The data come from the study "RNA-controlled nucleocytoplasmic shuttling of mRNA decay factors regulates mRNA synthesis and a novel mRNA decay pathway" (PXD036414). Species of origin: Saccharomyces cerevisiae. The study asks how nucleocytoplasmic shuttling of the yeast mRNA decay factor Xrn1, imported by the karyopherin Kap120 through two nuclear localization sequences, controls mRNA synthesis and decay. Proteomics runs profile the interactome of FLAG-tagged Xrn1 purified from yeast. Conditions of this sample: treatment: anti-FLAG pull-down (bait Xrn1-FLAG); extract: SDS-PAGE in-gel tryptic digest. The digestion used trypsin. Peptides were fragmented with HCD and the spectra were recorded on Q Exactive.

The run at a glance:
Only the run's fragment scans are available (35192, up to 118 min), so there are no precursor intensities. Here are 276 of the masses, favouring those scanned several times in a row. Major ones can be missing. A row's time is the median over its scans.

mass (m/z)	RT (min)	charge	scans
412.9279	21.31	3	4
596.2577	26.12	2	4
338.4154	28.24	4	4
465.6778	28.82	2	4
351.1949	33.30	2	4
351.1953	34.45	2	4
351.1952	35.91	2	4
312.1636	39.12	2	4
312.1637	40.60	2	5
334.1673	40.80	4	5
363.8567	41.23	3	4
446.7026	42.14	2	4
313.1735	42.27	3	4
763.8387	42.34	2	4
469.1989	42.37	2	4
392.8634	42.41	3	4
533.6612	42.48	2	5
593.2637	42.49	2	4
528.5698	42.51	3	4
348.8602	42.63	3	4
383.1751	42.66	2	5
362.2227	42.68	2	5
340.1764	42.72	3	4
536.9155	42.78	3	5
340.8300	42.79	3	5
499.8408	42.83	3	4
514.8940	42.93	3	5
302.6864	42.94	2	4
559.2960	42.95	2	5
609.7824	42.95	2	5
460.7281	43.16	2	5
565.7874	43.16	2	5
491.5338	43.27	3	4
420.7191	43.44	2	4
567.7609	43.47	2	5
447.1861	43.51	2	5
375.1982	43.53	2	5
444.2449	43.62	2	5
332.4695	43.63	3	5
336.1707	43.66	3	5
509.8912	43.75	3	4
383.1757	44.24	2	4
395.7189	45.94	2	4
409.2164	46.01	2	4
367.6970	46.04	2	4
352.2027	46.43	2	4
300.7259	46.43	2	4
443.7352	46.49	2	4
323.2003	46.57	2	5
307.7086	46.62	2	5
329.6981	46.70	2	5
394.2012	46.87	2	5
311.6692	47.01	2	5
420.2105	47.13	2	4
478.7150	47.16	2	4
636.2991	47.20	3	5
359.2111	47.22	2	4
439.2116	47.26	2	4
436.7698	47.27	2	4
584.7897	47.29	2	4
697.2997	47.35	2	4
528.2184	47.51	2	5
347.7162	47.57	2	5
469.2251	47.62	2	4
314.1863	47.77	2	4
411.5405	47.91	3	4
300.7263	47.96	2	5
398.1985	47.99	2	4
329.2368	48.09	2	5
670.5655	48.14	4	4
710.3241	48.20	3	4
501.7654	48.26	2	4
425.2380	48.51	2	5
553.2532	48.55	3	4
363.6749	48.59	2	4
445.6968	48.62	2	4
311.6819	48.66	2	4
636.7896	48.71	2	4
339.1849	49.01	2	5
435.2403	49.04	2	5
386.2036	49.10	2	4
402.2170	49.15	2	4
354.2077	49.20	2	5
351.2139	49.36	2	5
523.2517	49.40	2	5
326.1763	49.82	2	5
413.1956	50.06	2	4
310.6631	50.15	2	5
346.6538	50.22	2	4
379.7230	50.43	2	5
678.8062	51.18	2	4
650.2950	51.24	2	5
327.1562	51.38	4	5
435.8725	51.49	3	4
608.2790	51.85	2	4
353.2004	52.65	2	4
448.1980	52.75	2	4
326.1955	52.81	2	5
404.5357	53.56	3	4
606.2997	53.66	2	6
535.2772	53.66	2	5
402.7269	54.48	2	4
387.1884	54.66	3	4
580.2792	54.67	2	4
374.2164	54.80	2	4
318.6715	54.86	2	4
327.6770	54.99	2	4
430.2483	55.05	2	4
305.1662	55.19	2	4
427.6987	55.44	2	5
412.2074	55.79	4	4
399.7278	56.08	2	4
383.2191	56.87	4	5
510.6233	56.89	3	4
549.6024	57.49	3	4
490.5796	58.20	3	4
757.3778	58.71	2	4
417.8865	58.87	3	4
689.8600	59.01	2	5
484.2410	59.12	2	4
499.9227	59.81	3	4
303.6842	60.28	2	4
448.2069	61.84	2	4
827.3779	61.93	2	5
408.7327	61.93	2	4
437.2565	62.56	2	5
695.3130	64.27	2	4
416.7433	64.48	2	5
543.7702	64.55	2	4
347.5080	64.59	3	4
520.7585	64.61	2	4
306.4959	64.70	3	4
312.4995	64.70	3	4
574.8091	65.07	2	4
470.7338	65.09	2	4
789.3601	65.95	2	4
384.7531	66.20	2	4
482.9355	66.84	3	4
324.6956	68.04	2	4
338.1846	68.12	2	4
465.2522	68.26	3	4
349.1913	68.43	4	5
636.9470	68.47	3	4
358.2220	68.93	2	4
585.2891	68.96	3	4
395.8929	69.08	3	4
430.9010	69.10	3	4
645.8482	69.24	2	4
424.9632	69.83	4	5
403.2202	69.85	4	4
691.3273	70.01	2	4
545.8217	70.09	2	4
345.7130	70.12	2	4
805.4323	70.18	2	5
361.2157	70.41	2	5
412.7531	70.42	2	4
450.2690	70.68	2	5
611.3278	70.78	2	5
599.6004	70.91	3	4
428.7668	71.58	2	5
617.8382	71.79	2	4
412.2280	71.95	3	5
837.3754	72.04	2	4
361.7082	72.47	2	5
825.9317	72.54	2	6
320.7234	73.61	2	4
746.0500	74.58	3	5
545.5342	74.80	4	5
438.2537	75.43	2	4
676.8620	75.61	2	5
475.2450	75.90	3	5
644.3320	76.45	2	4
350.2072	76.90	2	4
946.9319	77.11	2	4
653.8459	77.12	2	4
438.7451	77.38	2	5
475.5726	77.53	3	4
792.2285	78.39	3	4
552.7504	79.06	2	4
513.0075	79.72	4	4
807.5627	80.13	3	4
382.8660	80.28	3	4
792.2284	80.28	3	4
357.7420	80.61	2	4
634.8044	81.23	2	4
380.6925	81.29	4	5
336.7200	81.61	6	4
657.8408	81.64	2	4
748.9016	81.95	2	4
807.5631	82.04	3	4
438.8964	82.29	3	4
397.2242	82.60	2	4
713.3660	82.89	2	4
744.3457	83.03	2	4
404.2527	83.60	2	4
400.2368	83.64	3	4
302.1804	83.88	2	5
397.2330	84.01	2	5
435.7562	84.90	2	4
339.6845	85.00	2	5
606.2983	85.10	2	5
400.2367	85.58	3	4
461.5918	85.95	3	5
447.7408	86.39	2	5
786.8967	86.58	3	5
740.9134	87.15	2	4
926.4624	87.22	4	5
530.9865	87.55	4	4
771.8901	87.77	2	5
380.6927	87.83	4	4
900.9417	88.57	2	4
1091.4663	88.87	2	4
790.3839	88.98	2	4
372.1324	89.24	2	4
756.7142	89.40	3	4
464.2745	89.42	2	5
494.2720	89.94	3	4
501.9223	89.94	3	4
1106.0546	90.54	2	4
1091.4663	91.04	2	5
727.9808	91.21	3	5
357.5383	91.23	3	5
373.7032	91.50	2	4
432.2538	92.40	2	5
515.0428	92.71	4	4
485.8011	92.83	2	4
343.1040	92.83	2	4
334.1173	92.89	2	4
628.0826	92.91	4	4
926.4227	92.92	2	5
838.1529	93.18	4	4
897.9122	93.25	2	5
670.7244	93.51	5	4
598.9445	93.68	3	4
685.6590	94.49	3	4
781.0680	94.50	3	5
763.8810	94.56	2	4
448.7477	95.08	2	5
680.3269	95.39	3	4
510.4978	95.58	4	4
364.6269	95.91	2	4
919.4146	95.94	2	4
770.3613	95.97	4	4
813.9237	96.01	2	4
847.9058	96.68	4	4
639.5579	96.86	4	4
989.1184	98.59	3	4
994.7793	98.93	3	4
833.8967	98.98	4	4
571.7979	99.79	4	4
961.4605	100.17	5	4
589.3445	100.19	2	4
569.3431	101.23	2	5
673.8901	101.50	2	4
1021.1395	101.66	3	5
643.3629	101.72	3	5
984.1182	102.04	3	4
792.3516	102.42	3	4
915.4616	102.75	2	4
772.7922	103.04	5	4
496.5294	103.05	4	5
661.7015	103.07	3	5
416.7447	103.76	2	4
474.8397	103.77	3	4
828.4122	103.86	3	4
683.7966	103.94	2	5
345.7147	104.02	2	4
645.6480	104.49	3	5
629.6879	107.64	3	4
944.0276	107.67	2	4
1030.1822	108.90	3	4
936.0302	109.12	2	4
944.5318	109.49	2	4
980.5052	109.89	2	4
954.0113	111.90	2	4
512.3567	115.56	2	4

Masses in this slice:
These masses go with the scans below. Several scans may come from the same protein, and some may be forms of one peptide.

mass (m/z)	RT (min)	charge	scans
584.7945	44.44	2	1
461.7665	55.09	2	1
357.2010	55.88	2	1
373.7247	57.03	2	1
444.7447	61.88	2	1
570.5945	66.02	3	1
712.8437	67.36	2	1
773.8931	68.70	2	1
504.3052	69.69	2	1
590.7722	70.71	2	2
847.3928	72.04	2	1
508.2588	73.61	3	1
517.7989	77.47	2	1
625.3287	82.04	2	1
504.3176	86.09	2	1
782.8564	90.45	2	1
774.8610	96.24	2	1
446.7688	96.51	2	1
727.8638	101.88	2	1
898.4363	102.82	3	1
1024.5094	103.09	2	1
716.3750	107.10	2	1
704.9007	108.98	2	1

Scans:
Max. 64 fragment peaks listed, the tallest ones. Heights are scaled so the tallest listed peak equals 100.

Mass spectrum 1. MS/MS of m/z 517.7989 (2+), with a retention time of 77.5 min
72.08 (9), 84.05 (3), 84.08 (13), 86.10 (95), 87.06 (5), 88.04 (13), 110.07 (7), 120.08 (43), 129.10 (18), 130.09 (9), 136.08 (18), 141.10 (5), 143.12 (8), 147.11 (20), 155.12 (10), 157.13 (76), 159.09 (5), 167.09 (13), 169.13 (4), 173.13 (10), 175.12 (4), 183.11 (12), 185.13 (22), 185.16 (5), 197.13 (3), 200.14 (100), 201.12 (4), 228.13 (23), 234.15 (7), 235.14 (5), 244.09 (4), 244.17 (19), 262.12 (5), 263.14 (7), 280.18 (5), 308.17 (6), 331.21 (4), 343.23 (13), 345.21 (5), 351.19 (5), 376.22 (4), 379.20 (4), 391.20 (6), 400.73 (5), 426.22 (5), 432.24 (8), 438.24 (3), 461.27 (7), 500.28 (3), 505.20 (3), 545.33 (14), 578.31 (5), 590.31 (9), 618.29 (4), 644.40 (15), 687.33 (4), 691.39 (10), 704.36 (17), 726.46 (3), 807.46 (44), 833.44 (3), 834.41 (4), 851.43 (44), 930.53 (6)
First choice: NIYVISTPK
Estimated confidence: 99%
Marked peaks:
200.14 → a2
86.10 → imm(L/I)
807.46 → y7
228.13 → b2
147.11 → y1
244.17 → y2
129.10 → y1-18
136.08 → imm(Y)
644.40 → y6
545.33 → y5
84.08 → imm(K-17)
183.11 → internal-IS-18
173.13 → internal-IS-28
130.09 → y1-17
72.08 → imm(V)
432.24 → y4
263.14 → internal-YV
391.20 → b3
87.06 → a1
345.21 → y3
235.14 → internal-YV-28
376.22 → internal-IYV
201.12 → internal-IS

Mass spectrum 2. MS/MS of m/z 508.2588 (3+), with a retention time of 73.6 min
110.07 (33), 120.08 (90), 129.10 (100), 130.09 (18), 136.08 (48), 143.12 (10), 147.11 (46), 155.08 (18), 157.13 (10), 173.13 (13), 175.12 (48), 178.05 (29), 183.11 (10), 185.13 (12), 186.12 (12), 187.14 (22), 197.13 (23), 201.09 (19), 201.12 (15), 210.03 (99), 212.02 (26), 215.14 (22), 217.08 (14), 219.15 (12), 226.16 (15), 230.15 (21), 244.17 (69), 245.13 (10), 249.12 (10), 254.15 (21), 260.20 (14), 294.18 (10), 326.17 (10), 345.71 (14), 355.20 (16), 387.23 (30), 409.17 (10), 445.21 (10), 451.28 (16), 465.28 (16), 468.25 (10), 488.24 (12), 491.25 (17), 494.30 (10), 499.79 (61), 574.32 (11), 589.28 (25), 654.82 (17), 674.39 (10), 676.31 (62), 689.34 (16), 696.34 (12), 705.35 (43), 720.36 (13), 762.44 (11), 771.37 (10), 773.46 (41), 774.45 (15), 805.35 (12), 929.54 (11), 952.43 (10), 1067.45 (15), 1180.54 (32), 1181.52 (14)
First choice: ITKLDFESTDEPK
Estimated confidence: 99%
Marked peaks:
129.10 → y1-18
120.08 → imm(F)
244.17 → y2
676.31 → y6
147.11 → y1
705.35 → y12^2+
1180.54 → y10
589.28 → y5
197.13 → b2-18
187.14 → a2
215.14 → b2
130.09 → y1-17
654.82 → y11^2+
355.20 → y3-18
1067.45 → y9
226.16 → y2-18
488.24 → y4
696.34 → y12-18^2+
805.35 → y7
952.43 → y8

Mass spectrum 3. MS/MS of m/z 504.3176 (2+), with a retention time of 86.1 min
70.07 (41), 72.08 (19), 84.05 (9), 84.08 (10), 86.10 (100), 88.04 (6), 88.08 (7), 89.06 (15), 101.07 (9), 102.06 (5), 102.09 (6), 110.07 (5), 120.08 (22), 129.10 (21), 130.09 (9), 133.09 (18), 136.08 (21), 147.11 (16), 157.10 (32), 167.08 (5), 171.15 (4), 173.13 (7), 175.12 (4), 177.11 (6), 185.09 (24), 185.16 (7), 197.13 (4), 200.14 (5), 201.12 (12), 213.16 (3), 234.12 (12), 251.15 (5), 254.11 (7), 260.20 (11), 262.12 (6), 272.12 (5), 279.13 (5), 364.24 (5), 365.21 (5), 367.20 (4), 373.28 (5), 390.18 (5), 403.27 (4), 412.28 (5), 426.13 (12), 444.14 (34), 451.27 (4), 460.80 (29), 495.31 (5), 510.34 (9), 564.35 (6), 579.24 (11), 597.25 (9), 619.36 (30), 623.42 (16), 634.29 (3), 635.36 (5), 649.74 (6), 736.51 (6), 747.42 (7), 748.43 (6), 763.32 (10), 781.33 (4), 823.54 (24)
First choice: SPSILHILK
Estimated confidence: 99%
Marked peaks:
86.10 → imm(L/I)
70.07 → imm(P)
157.10 → a2
460.80 → y8^2+
185.09 → b2
823.54 → y7
129.10 → y1-18
147.11 → y1
623.42 → y5
201.12 → internal-SI
260.20 → y2
84.08 → imm(K-17)
130.09 → y1-17
510.34 → y4
254.11 → b3-18
173.13 → internal-SI-28
736.51 → y6
748.43 → b7
272.12 → b3
167.08 → b2-18
412.28 → y7^2+
373.28 → y3
110.07 → imm(H)
495.31 → precursor-18^2+
364.24 → internal-ILH
251.15 → internal-LH
451.27 → internal-SILH
367.20 → b4-18
403.27 → y7-18^2+

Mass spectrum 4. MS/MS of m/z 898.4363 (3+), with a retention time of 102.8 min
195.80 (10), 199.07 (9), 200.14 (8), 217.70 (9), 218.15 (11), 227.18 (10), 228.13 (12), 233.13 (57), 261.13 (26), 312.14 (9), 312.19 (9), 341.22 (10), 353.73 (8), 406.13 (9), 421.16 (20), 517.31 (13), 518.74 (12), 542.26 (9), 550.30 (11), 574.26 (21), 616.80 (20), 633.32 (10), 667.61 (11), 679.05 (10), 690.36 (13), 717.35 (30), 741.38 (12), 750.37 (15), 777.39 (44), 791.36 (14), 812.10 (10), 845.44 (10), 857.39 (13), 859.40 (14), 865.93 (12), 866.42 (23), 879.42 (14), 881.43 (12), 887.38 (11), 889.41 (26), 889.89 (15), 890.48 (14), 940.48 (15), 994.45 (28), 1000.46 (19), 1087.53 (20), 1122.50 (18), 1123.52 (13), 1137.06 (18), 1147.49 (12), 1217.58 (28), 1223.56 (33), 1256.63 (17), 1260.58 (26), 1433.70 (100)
First choice: M(ox)LC(cam)VFNTHQIPLTQDEAEFLDR
Estimated confidence: 90%
Marked peaks:
1433.70 → y12
233.13 → a2
777.39 → b13-18^2+
1223.56 → y10
717.35 → y12^2+
994.45 → y8
261.13 → b2
1260.58 → b10
574.26 → b9^2+
421.16 → b3
1087.53 → y18^2+
1137.06 → y19^2+
1122.50 → y9
750.37 → y6
879.42 → y7
1147.49 → b9
550.30 → y4

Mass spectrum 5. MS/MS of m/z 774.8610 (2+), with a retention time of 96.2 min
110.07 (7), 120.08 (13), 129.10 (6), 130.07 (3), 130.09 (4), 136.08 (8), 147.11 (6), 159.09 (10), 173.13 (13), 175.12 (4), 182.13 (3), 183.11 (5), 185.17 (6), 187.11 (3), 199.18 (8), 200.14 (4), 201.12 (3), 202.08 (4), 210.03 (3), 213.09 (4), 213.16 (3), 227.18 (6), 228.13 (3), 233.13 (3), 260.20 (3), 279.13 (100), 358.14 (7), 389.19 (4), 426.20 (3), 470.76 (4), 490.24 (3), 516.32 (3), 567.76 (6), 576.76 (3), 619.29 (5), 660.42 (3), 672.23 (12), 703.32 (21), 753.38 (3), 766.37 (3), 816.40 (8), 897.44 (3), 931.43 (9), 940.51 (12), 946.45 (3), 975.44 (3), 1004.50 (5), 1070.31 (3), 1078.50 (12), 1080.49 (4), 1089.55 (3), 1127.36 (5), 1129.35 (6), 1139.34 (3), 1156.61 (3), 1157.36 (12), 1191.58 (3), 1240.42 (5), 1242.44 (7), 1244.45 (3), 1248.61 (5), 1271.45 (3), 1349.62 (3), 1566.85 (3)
First choice: DGQGLFDIPEGMNR
Estimated confidence: 99%
Marked peaks:
703.32 → y6
120.08 → imm(F)
1078.50 → y9
931.43 → y8
816.40 → y7
358.14 → b4
1248.61 → y11
175.12 → y1
1191.58 → y10

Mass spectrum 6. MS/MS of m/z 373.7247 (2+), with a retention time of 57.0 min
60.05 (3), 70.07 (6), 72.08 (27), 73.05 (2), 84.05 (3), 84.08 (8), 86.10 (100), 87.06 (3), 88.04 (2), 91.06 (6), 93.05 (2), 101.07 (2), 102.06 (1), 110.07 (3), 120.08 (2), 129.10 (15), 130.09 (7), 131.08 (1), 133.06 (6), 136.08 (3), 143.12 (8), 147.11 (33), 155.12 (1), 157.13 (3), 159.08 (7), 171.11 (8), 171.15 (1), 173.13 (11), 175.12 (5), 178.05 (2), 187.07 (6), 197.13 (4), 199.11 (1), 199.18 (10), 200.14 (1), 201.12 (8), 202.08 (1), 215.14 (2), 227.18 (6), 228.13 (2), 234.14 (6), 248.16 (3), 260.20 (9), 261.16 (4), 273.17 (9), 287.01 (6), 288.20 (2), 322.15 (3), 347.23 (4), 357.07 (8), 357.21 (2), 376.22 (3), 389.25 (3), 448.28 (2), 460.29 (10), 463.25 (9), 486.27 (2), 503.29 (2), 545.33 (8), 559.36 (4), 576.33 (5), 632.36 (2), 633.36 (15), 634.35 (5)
First choice: LGISGATK
Estimated confidence: 99%
Marked peaks:
86.10 → imm(L/I)
147.11 → y1
129.10 → y1-18
633.36 → y7
173.13 → internal-IS-28
463.25 → y5
84.08 → imm(K-17)
171.11 → b2
201.12 → internal-IS
143.12 → a2
130.09 → y1-17
576.33 → y6
60.05 → imm(S)
248.16 → y2
376.22 → y4

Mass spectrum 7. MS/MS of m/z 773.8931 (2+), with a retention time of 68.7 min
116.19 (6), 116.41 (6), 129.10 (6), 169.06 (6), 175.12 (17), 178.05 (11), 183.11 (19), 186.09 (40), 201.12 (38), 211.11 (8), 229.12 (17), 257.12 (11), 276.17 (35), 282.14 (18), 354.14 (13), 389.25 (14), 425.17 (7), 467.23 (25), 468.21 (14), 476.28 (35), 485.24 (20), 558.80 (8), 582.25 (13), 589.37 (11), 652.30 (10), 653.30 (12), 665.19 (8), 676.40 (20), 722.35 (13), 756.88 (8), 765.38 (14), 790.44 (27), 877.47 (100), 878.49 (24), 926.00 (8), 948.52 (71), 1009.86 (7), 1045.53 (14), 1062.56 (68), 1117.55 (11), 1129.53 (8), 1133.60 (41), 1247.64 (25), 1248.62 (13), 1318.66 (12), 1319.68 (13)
First choice: EVANANASNSLSITR
Estimated confidence: 99%
Marked peaks:
877.47 → y8
948.52 → y9
1062.56 → y10
1133.60 → y11
186.09 → internal-AN
201.12 → a2
476.28 → y4
276.17 → y2
790.44 → y7
1247.64 → y12
467.23 → b5-18
485.24 → b5
676.40 → y6
282.14 → b3-18
229.12 → b2
175.12 → y1
389.25 → y3
765.38 → precursor-17^2+
468.21 → b5-17
1045.53 → y10-17
582.25 → b6-17
1318.66 → y13
653.30 → b7-17
257.12 → internal-ANA
589.37 → y5
652.30 → b7-18
211.11 → b2-18

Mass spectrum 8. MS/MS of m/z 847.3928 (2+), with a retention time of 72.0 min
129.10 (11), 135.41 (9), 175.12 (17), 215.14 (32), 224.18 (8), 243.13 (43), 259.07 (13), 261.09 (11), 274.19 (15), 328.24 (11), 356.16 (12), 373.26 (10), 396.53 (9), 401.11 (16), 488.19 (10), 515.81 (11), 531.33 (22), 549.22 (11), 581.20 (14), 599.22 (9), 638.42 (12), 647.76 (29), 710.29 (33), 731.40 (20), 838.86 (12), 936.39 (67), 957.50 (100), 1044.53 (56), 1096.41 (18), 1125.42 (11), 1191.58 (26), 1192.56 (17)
First choice: EIMEM(ox)SPEAEGTVVR
Estimated confidence: 99%
Marked peaks:
957.50 → y9
1044.53 → y10
243.13 → b2
215.14 → a2
1191.58 → y11
531.33 → y5
731.40 → y7
175.12 → y1
274.19 → y2
356.16 → b3-18
261.09 → internal-ME
373.26 → y3

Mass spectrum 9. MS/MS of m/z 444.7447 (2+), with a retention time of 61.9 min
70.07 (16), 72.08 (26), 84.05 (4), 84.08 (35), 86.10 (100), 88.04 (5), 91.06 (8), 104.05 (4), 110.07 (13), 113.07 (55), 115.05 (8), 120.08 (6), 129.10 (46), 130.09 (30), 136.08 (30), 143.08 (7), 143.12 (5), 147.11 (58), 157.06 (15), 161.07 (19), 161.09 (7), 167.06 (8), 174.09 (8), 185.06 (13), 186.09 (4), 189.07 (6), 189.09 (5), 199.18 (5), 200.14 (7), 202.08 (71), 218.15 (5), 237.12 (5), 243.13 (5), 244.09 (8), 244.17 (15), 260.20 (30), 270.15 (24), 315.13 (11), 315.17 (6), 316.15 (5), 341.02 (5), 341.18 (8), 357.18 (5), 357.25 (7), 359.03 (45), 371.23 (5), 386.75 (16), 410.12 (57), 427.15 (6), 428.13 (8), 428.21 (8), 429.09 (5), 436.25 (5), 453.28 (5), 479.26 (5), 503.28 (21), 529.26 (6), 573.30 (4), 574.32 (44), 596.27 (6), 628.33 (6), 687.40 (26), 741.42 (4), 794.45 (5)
First choice: SNIANEIK
Estimated confidence: 99%
Marked peaks:
86.10 → imm(L/I)
202.08 → b2
147.11 → y1
129.10 → y1-18
574.32 → y5
84.08 → imm(K-17)
260.20 → y2
130.09 → y1-17
687.40 → y6
503.28 → y4
185.06 → b2-17
315.13 → internal-ANE
428.21 → internal-IANE
174.09 → a2
315.17 → b3
371.23 → y3-18
357.18 → internal-NEI
84.05 → imm(E-18)

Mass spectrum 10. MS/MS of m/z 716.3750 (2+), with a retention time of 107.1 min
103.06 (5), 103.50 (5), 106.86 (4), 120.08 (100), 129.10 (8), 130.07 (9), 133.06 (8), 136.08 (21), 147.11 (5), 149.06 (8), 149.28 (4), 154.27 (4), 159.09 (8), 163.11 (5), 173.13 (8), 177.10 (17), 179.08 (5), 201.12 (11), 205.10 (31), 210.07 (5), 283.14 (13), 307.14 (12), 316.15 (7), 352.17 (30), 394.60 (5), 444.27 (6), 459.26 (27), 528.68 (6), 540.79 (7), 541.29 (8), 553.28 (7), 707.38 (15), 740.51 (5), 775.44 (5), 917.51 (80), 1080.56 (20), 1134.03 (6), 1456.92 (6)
First choice: GFFYPLC(cam)LSLSK
Estimated confidence: 90%
Marked peaks:
120.08 → imm(F)
917.51 → y8
205.10 → b2
352.17 → b3
459.26 → y8^2+
136.08 → imm(Y)
177.10 → a2
707.38 → y6
201.12 → internal-LS
129.10 → y1-18
173.13 → internal-LS-28
541.29 → y9^2+ isotope
540.79 → y9^2+
147.11 → y1

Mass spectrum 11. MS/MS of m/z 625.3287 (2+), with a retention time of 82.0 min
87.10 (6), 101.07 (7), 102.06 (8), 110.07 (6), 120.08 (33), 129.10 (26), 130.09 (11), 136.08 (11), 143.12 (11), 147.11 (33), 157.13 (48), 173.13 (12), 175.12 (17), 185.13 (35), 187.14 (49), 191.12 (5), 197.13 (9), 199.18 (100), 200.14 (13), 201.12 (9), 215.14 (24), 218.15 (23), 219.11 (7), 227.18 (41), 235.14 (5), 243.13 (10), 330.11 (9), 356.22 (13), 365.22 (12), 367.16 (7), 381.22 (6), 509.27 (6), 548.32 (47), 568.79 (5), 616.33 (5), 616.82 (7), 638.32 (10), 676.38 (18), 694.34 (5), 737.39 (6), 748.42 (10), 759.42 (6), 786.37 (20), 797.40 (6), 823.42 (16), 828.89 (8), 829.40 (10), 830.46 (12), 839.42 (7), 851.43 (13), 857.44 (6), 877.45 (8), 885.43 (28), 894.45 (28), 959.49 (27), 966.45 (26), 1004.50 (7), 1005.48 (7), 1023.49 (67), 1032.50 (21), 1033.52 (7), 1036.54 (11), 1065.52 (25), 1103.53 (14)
First choice: AIVDNVEQSFK
Estimated confidence: 99%
Marked peaks:
157.13 → a2
185.13 → b2
120.08 → imm(F)
147.11 → y1
966.45 → y8
129.10 → y1-18
1065.52 → y9
1103.53 → b10
851.43 → y7
130.09 → y1-17
638.32 → y5
102.06 → imm(E)
101.07 → imm(Q)
616.82 → precursor-17^2+
381.22 → y3
737.39 → y6
509.27 → y4
616.33 → precursor-18^2+

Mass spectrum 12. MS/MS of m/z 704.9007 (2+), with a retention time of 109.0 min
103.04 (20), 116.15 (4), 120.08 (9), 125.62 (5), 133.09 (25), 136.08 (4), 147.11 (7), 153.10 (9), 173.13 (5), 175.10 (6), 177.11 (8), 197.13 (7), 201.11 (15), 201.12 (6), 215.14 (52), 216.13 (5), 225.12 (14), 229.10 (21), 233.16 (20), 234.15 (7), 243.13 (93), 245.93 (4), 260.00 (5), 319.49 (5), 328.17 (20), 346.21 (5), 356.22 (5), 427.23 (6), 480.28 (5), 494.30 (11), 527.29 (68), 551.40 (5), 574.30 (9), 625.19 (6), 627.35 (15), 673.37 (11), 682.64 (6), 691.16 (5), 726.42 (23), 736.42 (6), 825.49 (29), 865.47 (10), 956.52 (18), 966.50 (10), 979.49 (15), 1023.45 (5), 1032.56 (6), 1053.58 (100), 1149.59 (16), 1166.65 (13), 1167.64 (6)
First choice: ELLPMVVFVFSK
Estimated confidence: 99%
Marked peaks:
1053.58 → y9
243.13 → b2
527.29 → y9^2+
215.14 → a2
825.49 → y7
726.42 → y6
229.10 → internal-PM
328.17 → internal-PMV
956.52 → y8
627.35 → y5
201.11 → internal-PM-28
225.12 → b2-18
1166.65 → y10
673.37 → internal-PMVVFV
574.30 → internal-PMVVF
120.08 → imm(F)
234.15 → y2
147.11 → y1
480.28 → y4
356.22 → b3
346.21 → internal-VVF

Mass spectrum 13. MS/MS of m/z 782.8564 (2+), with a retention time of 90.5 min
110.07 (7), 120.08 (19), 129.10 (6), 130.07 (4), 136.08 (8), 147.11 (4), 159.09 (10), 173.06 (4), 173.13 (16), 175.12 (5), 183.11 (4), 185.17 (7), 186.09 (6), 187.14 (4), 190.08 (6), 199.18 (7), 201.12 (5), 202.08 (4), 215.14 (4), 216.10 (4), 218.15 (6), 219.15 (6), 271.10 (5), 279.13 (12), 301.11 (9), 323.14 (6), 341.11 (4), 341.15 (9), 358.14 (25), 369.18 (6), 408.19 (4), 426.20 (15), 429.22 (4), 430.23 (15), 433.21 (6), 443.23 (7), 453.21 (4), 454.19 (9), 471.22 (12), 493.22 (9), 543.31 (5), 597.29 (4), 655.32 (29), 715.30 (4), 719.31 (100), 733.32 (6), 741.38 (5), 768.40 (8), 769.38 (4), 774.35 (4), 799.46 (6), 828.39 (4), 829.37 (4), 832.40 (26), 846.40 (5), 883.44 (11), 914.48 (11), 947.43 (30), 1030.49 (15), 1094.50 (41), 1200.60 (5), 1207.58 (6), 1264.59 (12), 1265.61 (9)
Compared with scan 5, the neutral mass is about 15.99 Da heavier. The peaks in common include that scan's b4 and y1. Moved by the same mass: that scan's y6 to 719.31, y7 to 832.40, y8 to 947.43, y9 to 1094.50, y10 to 1207.58.
First choice: DGQGLFDIPEGM(ox)NR
Estimated confidence: 99%
Marked peaks:
719.31 → y6
1094.50 → y9
947.43 → y8
655.32 → y6-64
832.40 → y7
358.14 → b4
120.08 → imm(F)
1030.49 → y9-64
1264.59 → y11
471.22 → b5
454.19 → b5-17
301.11 → b3
493.22 → y4
768.40 → y7-64
443.23 → a5
733.32 → b7
433.21 → internal-GLFD
1207.58 → y10
186.09 → internal-GQ
846.40 → b8
1200.60 → y11-64
175.12 → y1
173.06 → b2
341.11 → b4-17
828.39 → b8-18
429.22 → y4-64
715.30 → b7-18
453.21 → b5-18
774.35 → precursor-17^2+
408.19 → y7-17^2+
829.37 → b8-17

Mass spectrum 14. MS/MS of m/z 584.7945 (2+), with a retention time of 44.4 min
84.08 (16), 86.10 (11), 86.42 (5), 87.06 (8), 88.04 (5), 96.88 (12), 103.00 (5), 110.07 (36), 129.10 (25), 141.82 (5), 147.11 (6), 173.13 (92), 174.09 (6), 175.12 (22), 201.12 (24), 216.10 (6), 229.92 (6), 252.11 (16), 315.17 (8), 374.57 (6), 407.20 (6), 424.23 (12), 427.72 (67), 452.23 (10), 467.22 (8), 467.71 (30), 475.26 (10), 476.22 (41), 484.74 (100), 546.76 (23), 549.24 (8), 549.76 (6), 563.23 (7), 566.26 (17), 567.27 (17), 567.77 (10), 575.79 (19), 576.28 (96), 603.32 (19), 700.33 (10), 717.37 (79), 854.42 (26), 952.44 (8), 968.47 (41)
First choice: SINHNQNSVR
Estimated confidence: 99%
Marked peaks:
484.74 → y8^2+
576.28 → precursor-17^2+
173.13 → a2
717.37 → y6
427.72 → y7^2+
476.22 → y8-17^2+
968.47 → y8
110.07 → imm(H)
854.42 → y7
201.12 → b2
175.12 → y1
603.32 → y5
575.79 → precursor-18^2+
566.26 → b5
252.11 → internal-NH
424.23 → a4
86.10 → imm(L/I)
452.23 → b4
700.33 → y6-17
475.26 → y4
315.17 → b3
87.06 → imm(N)
549.24 → b5-17

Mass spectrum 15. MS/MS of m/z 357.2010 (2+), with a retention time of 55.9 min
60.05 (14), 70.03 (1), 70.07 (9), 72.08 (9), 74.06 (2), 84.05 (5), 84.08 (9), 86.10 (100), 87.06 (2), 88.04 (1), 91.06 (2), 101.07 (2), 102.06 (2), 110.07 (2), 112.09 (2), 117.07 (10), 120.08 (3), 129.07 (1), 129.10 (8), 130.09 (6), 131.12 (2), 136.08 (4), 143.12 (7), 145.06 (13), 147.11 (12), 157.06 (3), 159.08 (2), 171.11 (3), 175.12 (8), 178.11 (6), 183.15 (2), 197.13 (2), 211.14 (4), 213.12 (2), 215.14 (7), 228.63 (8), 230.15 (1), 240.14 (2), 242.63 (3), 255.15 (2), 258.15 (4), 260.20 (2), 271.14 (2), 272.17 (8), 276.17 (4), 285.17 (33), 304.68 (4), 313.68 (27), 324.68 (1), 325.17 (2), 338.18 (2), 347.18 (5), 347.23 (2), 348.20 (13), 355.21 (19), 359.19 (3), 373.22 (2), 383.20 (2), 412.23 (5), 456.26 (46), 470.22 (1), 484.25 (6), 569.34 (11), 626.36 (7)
First choice: ISGTHAK
Estimated confidence: 40%
Marked peaks:
86.10 → imm(L/I)
456.26 → y4
355.21 → y3
60.05 → imm(S)
145.06 → internal-SG
348.20 → precursor-18^2+
147.11 → y1
117.07 → internal-SG-28
84.08 → imm(K-17)
228.63 → y4^2+
129.10 → y1-18
130.09 → y1-17
258.15 → b3
359.19 → b4
240.14 → b3-18
74.06 → imm(T)
338.18 → y3-17
110.07 → imm(H)
159.08 → internal-GT
230.15 → a3

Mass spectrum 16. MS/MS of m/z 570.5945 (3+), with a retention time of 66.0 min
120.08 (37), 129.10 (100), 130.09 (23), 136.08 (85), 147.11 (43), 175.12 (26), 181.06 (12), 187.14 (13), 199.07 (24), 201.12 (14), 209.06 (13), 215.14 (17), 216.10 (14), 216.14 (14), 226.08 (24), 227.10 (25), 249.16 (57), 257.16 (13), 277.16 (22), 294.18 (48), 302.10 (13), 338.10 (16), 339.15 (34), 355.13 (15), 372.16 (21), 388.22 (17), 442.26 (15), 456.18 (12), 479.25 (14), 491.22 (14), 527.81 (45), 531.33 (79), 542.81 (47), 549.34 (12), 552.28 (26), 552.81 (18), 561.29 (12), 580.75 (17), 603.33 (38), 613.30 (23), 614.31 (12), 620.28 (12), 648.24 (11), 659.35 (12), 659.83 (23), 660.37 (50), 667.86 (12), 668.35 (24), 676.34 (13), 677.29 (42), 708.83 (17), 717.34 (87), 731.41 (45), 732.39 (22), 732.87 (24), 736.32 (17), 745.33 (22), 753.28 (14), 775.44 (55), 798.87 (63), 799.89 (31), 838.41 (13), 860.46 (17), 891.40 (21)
Relative to scan 8, this peptide measures about 15.99 Da heavier. Shared peaks include scan 8's y1, y5 and y7.
First choice: EIM(ox)EM(ox)SPEAEGTVVR
Estimated confidence: 90%
Marked peaks:
531.33 → y5
660.37 → y6
731.41 → y7
175.12 → y1
372.16 → b3-18
215.14 → a2
860.46 → y8
753.28 → b6
479.25 → y9^2+
257.16 → y2-17
648.24 → b5-18

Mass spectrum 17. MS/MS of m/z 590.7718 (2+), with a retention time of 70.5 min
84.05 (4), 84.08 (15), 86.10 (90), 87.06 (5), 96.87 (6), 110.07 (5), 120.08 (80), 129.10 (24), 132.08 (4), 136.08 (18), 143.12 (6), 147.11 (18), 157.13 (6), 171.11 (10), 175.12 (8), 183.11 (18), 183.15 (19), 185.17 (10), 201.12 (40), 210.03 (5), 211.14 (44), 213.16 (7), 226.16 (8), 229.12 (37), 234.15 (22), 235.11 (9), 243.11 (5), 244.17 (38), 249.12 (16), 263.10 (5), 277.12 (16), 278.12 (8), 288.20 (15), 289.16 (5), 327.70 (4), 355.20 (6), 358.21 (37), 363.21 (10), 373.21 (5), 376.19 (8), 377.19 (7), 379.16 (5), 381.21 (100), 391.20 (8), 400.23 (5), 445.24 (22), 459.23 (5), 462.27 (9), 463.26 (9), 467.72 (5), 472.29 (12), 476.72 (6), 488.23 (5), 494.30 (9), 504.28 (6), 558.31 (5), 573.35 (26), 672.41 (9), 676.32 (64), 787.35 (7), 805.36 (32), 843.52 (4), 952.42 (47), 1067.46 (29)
Compared with scan 2, this peptide measures about 342.23 Da lighter. Shared peaks include that scan's y1, y2, y4, y6, y7, y8 and y9.
First choice: LDFESTDEPK
Estimated confidence: 99%
Marked peaks:
86.10 → imm(L/I)
120.08 → imm(F)
676.32 → y6
952.42 → y8
201.12 → a2
244.17 → y2
229.12 → b2
805.36 → y7
1067.46 → y9
129.10 → y1-18
147.11 → y1
277.12 → internal-FE
249.12 → internal-FE-28
84.08 → imm(K-17)
235.11 → internal-DF-28
376.19 → b3
226.16 → y2-18
787.35 → y7-18
355.20 → y3-18
476.72 → y8^2+
467.72 → y8-18^2+
373.21 → y3
263.10 → internal-DF
488.23 → y4
84.05 → imm(E-18)

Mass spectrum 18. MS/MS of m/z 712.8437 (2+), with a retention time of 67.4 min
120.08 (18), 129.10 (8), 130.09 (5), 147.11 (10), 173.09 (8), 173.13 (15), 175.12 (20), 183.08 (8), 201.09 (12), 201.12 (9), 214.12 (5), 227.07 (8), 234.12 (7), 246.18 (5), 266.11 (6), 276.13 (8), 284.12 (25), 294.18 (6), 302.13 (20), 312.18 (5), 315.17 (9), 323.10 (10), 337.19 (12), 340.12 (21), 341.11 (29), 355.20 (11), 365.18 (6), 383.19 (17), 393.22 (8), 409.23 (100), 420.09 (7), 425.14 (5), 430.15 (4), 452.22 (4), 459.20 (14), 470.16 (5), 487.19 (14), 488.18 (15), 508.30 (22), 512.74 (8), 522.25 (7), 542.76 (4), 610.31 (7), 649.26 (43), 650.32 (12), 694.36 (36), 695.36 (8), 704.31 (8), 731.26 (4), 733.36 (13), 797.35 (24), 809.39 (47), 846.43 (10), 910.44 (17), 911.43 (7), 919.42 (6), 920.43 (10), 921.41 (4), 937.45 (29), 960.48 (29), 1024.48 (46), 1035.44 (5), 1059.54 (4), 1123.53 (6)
First choice: EATVNLM(ox)QEM(ox)VK
Estimated confidence: 99%
Marked peaks:
1024.48 → y8
960.48 → y8-64
284.12 → b3-18
797.35 → y6
302.13 → b3
383.19 → b4-18
910.44 → y7
733.36 → y6-64
201.09 → b2
650.32 → y5
846.43 → y7-64
147.11 → y1
315.17 → internal-TVN
129.10 → y1-18
173.09 → a2
393.22 → y3
512.74 → y8^2+
183.08 → b2-18
522.25 → y4
610.31 → b6-18
1123.53 → y9
130.09 → y1-17
246.18 → y2

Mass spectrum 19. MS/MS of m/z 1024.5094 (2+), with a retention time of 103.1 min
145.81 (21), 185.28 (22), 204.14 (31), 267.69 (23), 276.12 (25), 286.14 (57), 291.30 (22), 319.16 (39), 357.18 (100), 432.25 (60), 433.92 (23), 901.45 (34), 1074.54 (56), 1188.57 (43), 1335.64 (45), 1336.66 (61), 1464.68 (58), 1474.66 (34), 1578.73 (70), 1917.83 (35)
First choice: DVAALNEFNAETNNILDGK
Estimated confidence: 90%
Marked peaks:
357.18 → b4
1578.73 → y14
432.25 → y4
1464.68 → y13
286.14 → b3
1074.54 → y10
1335.64 → y12
1188.57 → y11
319.16 → y3
204.14 → y2

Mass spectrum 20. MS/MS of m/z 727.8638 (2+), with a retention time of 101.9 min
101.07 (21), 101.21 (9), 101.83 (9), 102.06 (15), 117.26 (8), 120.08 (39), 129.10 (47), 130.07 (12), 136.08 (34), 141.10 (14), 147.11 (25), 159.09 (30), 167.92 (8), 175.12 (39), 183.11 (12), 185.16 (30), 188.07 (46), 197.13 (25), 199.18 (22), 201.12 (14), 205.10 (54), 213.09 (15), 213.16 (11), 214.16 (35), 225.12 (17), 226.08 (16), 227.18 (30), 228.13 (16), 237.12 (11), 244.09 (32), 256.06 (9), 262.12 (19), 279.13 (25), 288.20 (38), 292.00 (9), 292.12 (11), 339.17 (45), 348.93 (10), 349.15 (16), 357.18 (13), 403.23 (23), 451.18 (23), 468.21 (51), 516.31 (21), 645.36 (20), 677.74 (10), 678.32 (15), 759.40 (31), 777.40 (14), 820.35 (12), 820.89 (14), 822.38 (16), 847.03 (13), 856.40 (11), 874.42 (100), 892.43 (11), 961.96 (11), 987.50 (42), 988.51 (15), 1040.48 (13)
First choice: (pyro)-QLNEIDNELDIR
Estimated confidence: 99%
Marked peaks:
874.42 → y7
468.21 → b4
339.17 → b3
987.50 → y8
175.12 → y1
288.20 → y2
759.40 → y6
197.13 → a2
403.23 → y3
451.18 → b4-17
101.07 → imm(Q)
516.31 → y4
645.36 → y5
225.12 → b2
102.06 → imm(E)
357.18 → internal-LNE

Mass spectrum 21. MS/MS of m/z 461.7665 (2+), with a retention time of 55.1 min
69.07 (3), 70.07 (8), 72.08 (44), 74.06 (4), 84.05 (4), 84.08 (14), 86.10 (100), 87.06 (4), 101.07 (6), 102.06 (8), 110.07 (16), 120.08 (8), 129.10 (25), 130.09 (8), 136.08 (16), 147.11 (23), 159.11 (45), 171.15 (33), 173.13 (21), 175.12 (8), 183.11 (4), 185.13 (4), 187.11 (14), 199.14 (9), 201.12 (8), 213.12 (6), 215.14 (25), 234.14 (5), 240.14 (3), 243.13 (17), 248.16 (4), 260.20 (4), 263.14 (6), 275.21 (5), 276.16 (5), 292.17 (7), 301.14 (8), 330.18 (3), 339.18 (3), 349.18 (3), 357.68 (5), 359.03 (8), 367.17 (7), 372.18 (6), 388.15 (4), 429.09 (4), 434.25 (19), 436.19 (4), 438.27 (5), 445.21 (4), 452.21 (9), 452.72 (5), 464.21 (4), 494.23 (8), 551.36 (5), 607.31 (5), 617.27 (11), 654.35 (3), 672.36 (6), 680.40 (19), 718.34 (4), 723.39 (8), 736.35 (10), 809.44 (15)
First choice: IEEIYKK
Estimated confidence: 98%
Marked peaks:
86.10 → imm(L/I)
215.14 → a2
129.10 → y1-18
147.11 → y1
680.40 → y5
243.13 → b2
136.08 → imm(Y)
809.44 → y6
84.08 → imm(K-17)
102.06 → imm(E)
130.09 → y1-17
372.18 → b3
551.36 → y4
275.21 → y2
438.27 → y3
84.05 → imm(E-18)

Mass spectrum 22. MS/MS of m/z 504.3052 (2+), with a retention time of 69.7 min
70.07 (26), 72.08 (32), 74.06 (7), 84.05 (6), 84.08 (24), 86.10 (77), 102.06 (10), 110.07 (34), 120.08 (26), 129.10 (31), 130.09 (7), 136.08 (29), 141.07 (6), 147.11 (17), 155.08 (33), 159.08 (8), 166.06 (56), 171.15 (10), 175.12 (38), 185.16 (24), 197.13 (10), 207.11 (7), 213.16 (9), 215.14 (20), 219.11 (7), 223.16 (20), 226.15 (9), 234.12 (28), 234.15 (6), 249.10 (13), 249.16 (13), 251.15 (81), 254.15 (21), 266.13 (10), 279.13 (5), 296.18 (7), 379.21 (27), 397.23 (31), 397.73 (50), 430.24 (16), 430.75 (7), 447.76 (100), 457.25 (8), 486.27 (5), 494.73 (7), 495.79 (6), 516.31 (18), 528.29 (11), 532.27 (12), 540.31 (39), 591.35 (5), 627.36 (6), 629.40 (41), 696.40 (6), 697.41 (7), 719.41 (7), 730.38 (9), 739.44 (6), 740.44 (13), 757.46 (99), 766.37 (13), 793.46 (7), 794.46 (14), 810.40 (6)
First choice: IHQILLDR
Estimated confidence: 99%
Marked peaks:
447.76 → y7^2+
757.46 → y6
251.15 → b2
86.10 → imm(L/I)
629.40 → y5
175.12 → y1
110.07 → imm(H)
379.21 → b3
223.16 → a2
516.31 → y4
266.13 → internal-HQ
84.05 → imm(Q-17)
739.44 → y6-18
495.79 → precursor-17^2+

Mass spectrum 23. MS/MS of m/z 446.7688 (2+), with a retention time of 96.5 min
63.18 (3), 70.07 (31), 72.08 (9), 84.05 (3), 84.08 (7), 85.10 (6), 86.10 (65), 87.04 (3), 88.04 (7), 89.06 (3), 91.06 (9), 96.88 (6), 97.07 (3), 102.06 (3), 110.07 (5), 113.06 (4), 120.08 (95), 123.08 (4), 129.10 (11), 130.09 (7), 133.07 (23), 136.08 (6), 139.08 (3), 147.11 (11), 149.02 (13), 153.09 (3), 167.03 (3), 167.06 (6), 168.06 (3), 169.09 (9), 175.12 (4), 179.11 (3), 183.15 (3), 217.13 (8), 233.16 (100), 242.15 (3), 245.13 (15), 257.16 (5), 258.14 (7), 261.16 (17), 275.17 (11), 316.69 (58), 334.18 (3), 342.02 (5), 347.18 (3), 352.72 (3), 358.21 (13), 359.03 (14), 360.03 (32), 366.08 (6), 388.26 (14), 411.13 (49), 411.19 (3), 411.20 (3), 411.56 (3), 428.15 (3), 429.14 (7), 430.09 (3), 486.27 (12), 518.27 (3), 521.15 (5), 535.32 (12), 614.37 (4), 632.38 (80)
First choice: FLPFLQK
Estimated confidence: 98%
Marked peaks:
233.16 → a2
120.08 → imm(F)
632.38 → y5
86.10 → imm(L/I)
316.69 → y5^2+
70.07 → imm(P)
261.16 → b2
245.13 → internal-PF
388.26 → y3
358.21 → b3
535.32 → y4
486.27 → internal-PFLQ
129.10 → y1-18
275.17 → y2
147.11 → y1
217.13 → internal-PF-28
130.09 → y1-17
84.08 → imm(K-17)
258.14 → y2-17
257.16 → y2-18
242.15 → internal-LQ
84.05 → imm(Q-17)

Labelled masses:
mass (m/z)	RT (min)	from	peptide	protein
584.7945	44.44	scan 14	SINHNQNSVR	SKI2
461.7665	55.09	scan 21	IEEIYKK	SKI2 (or a close relative)
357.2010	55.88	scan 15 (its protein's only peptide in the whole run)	ISGTHAK (only a guess)	MSS1, if the peptide is right (rests on one peptide)
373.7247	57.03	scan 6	LGISGATK	ELP2
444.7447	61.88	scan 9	SNIANEIK	ADE3
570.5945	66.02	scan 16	EIM(ox)EM(ox)SPEAEGTVVR	SKI2
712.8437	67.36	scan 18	EATVNLM(ox)QEM(ox)VK	SKI2
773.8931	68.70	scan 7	EVANANASNSLSITR	SKI2
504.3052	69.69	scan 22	IHQILLDR	SKI2
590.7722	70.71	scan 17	LDFESTDEPK	SKI2
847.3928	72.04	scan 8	EIMEM(ox)SPEAEGTVVR	SKI2
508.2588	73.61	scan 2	ITKLDFESTDEPK	SKI2
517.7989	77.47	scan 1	NIYVISTPK	SKI2
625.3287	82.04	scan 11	AIVDNVEQSFK	MCM6
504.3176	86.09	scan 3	SPSILHILK	SKI2
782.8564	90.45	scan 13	DGQGLFDIPEGM(ox)NR	SKI2
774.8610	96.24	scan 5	DGQGLFDIPEGMNR	SKI2
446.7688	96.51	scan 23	FLPFLQK	MCM6
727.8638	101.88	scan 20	(pyro)-QLNEIDNELDIR	SKI2
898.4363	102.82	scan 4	M(ox)LC(cam)VFNTHQIPLTQDEAEFLDR	SKI2
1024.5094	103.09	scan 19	DVAALNEFNAETNNILDGK	SKI2
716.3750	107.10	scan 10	GFFYPLC(cam)LSLSK	ELP2
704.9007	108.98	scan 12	ELLPMVVFVFSK	SKI2

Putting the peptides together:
- Scans 1, 2, 3, 4, 5, 7, 8, 12, 13, 14, 16, 17, 18, 19, 20, 21 and 22: 15 peptides of Antiviral helicase SKI2 (SKI2, P35207). These scans cover residues 33-45, 125-149, 189-202, 225-236, 495-503, 625-636, 880-900, 999-1017, 1032-1039, 1178-1206 and 1226-1240 of its 1287 residues. 1 of the peptides could also come from a close relative.
- Scans 6 and 10: 2 peptides of Elongator complex protein 2 (ELP2, P42935). These scans cover residues 149-160 and 379-386 of its 788 residues.
- Scans 11 and 23: 2 peptides of DNA replication licensing factor MCM6 (MCM6, P53091). These scans cover residues 177-183 and 316-326 of its 1017 residues.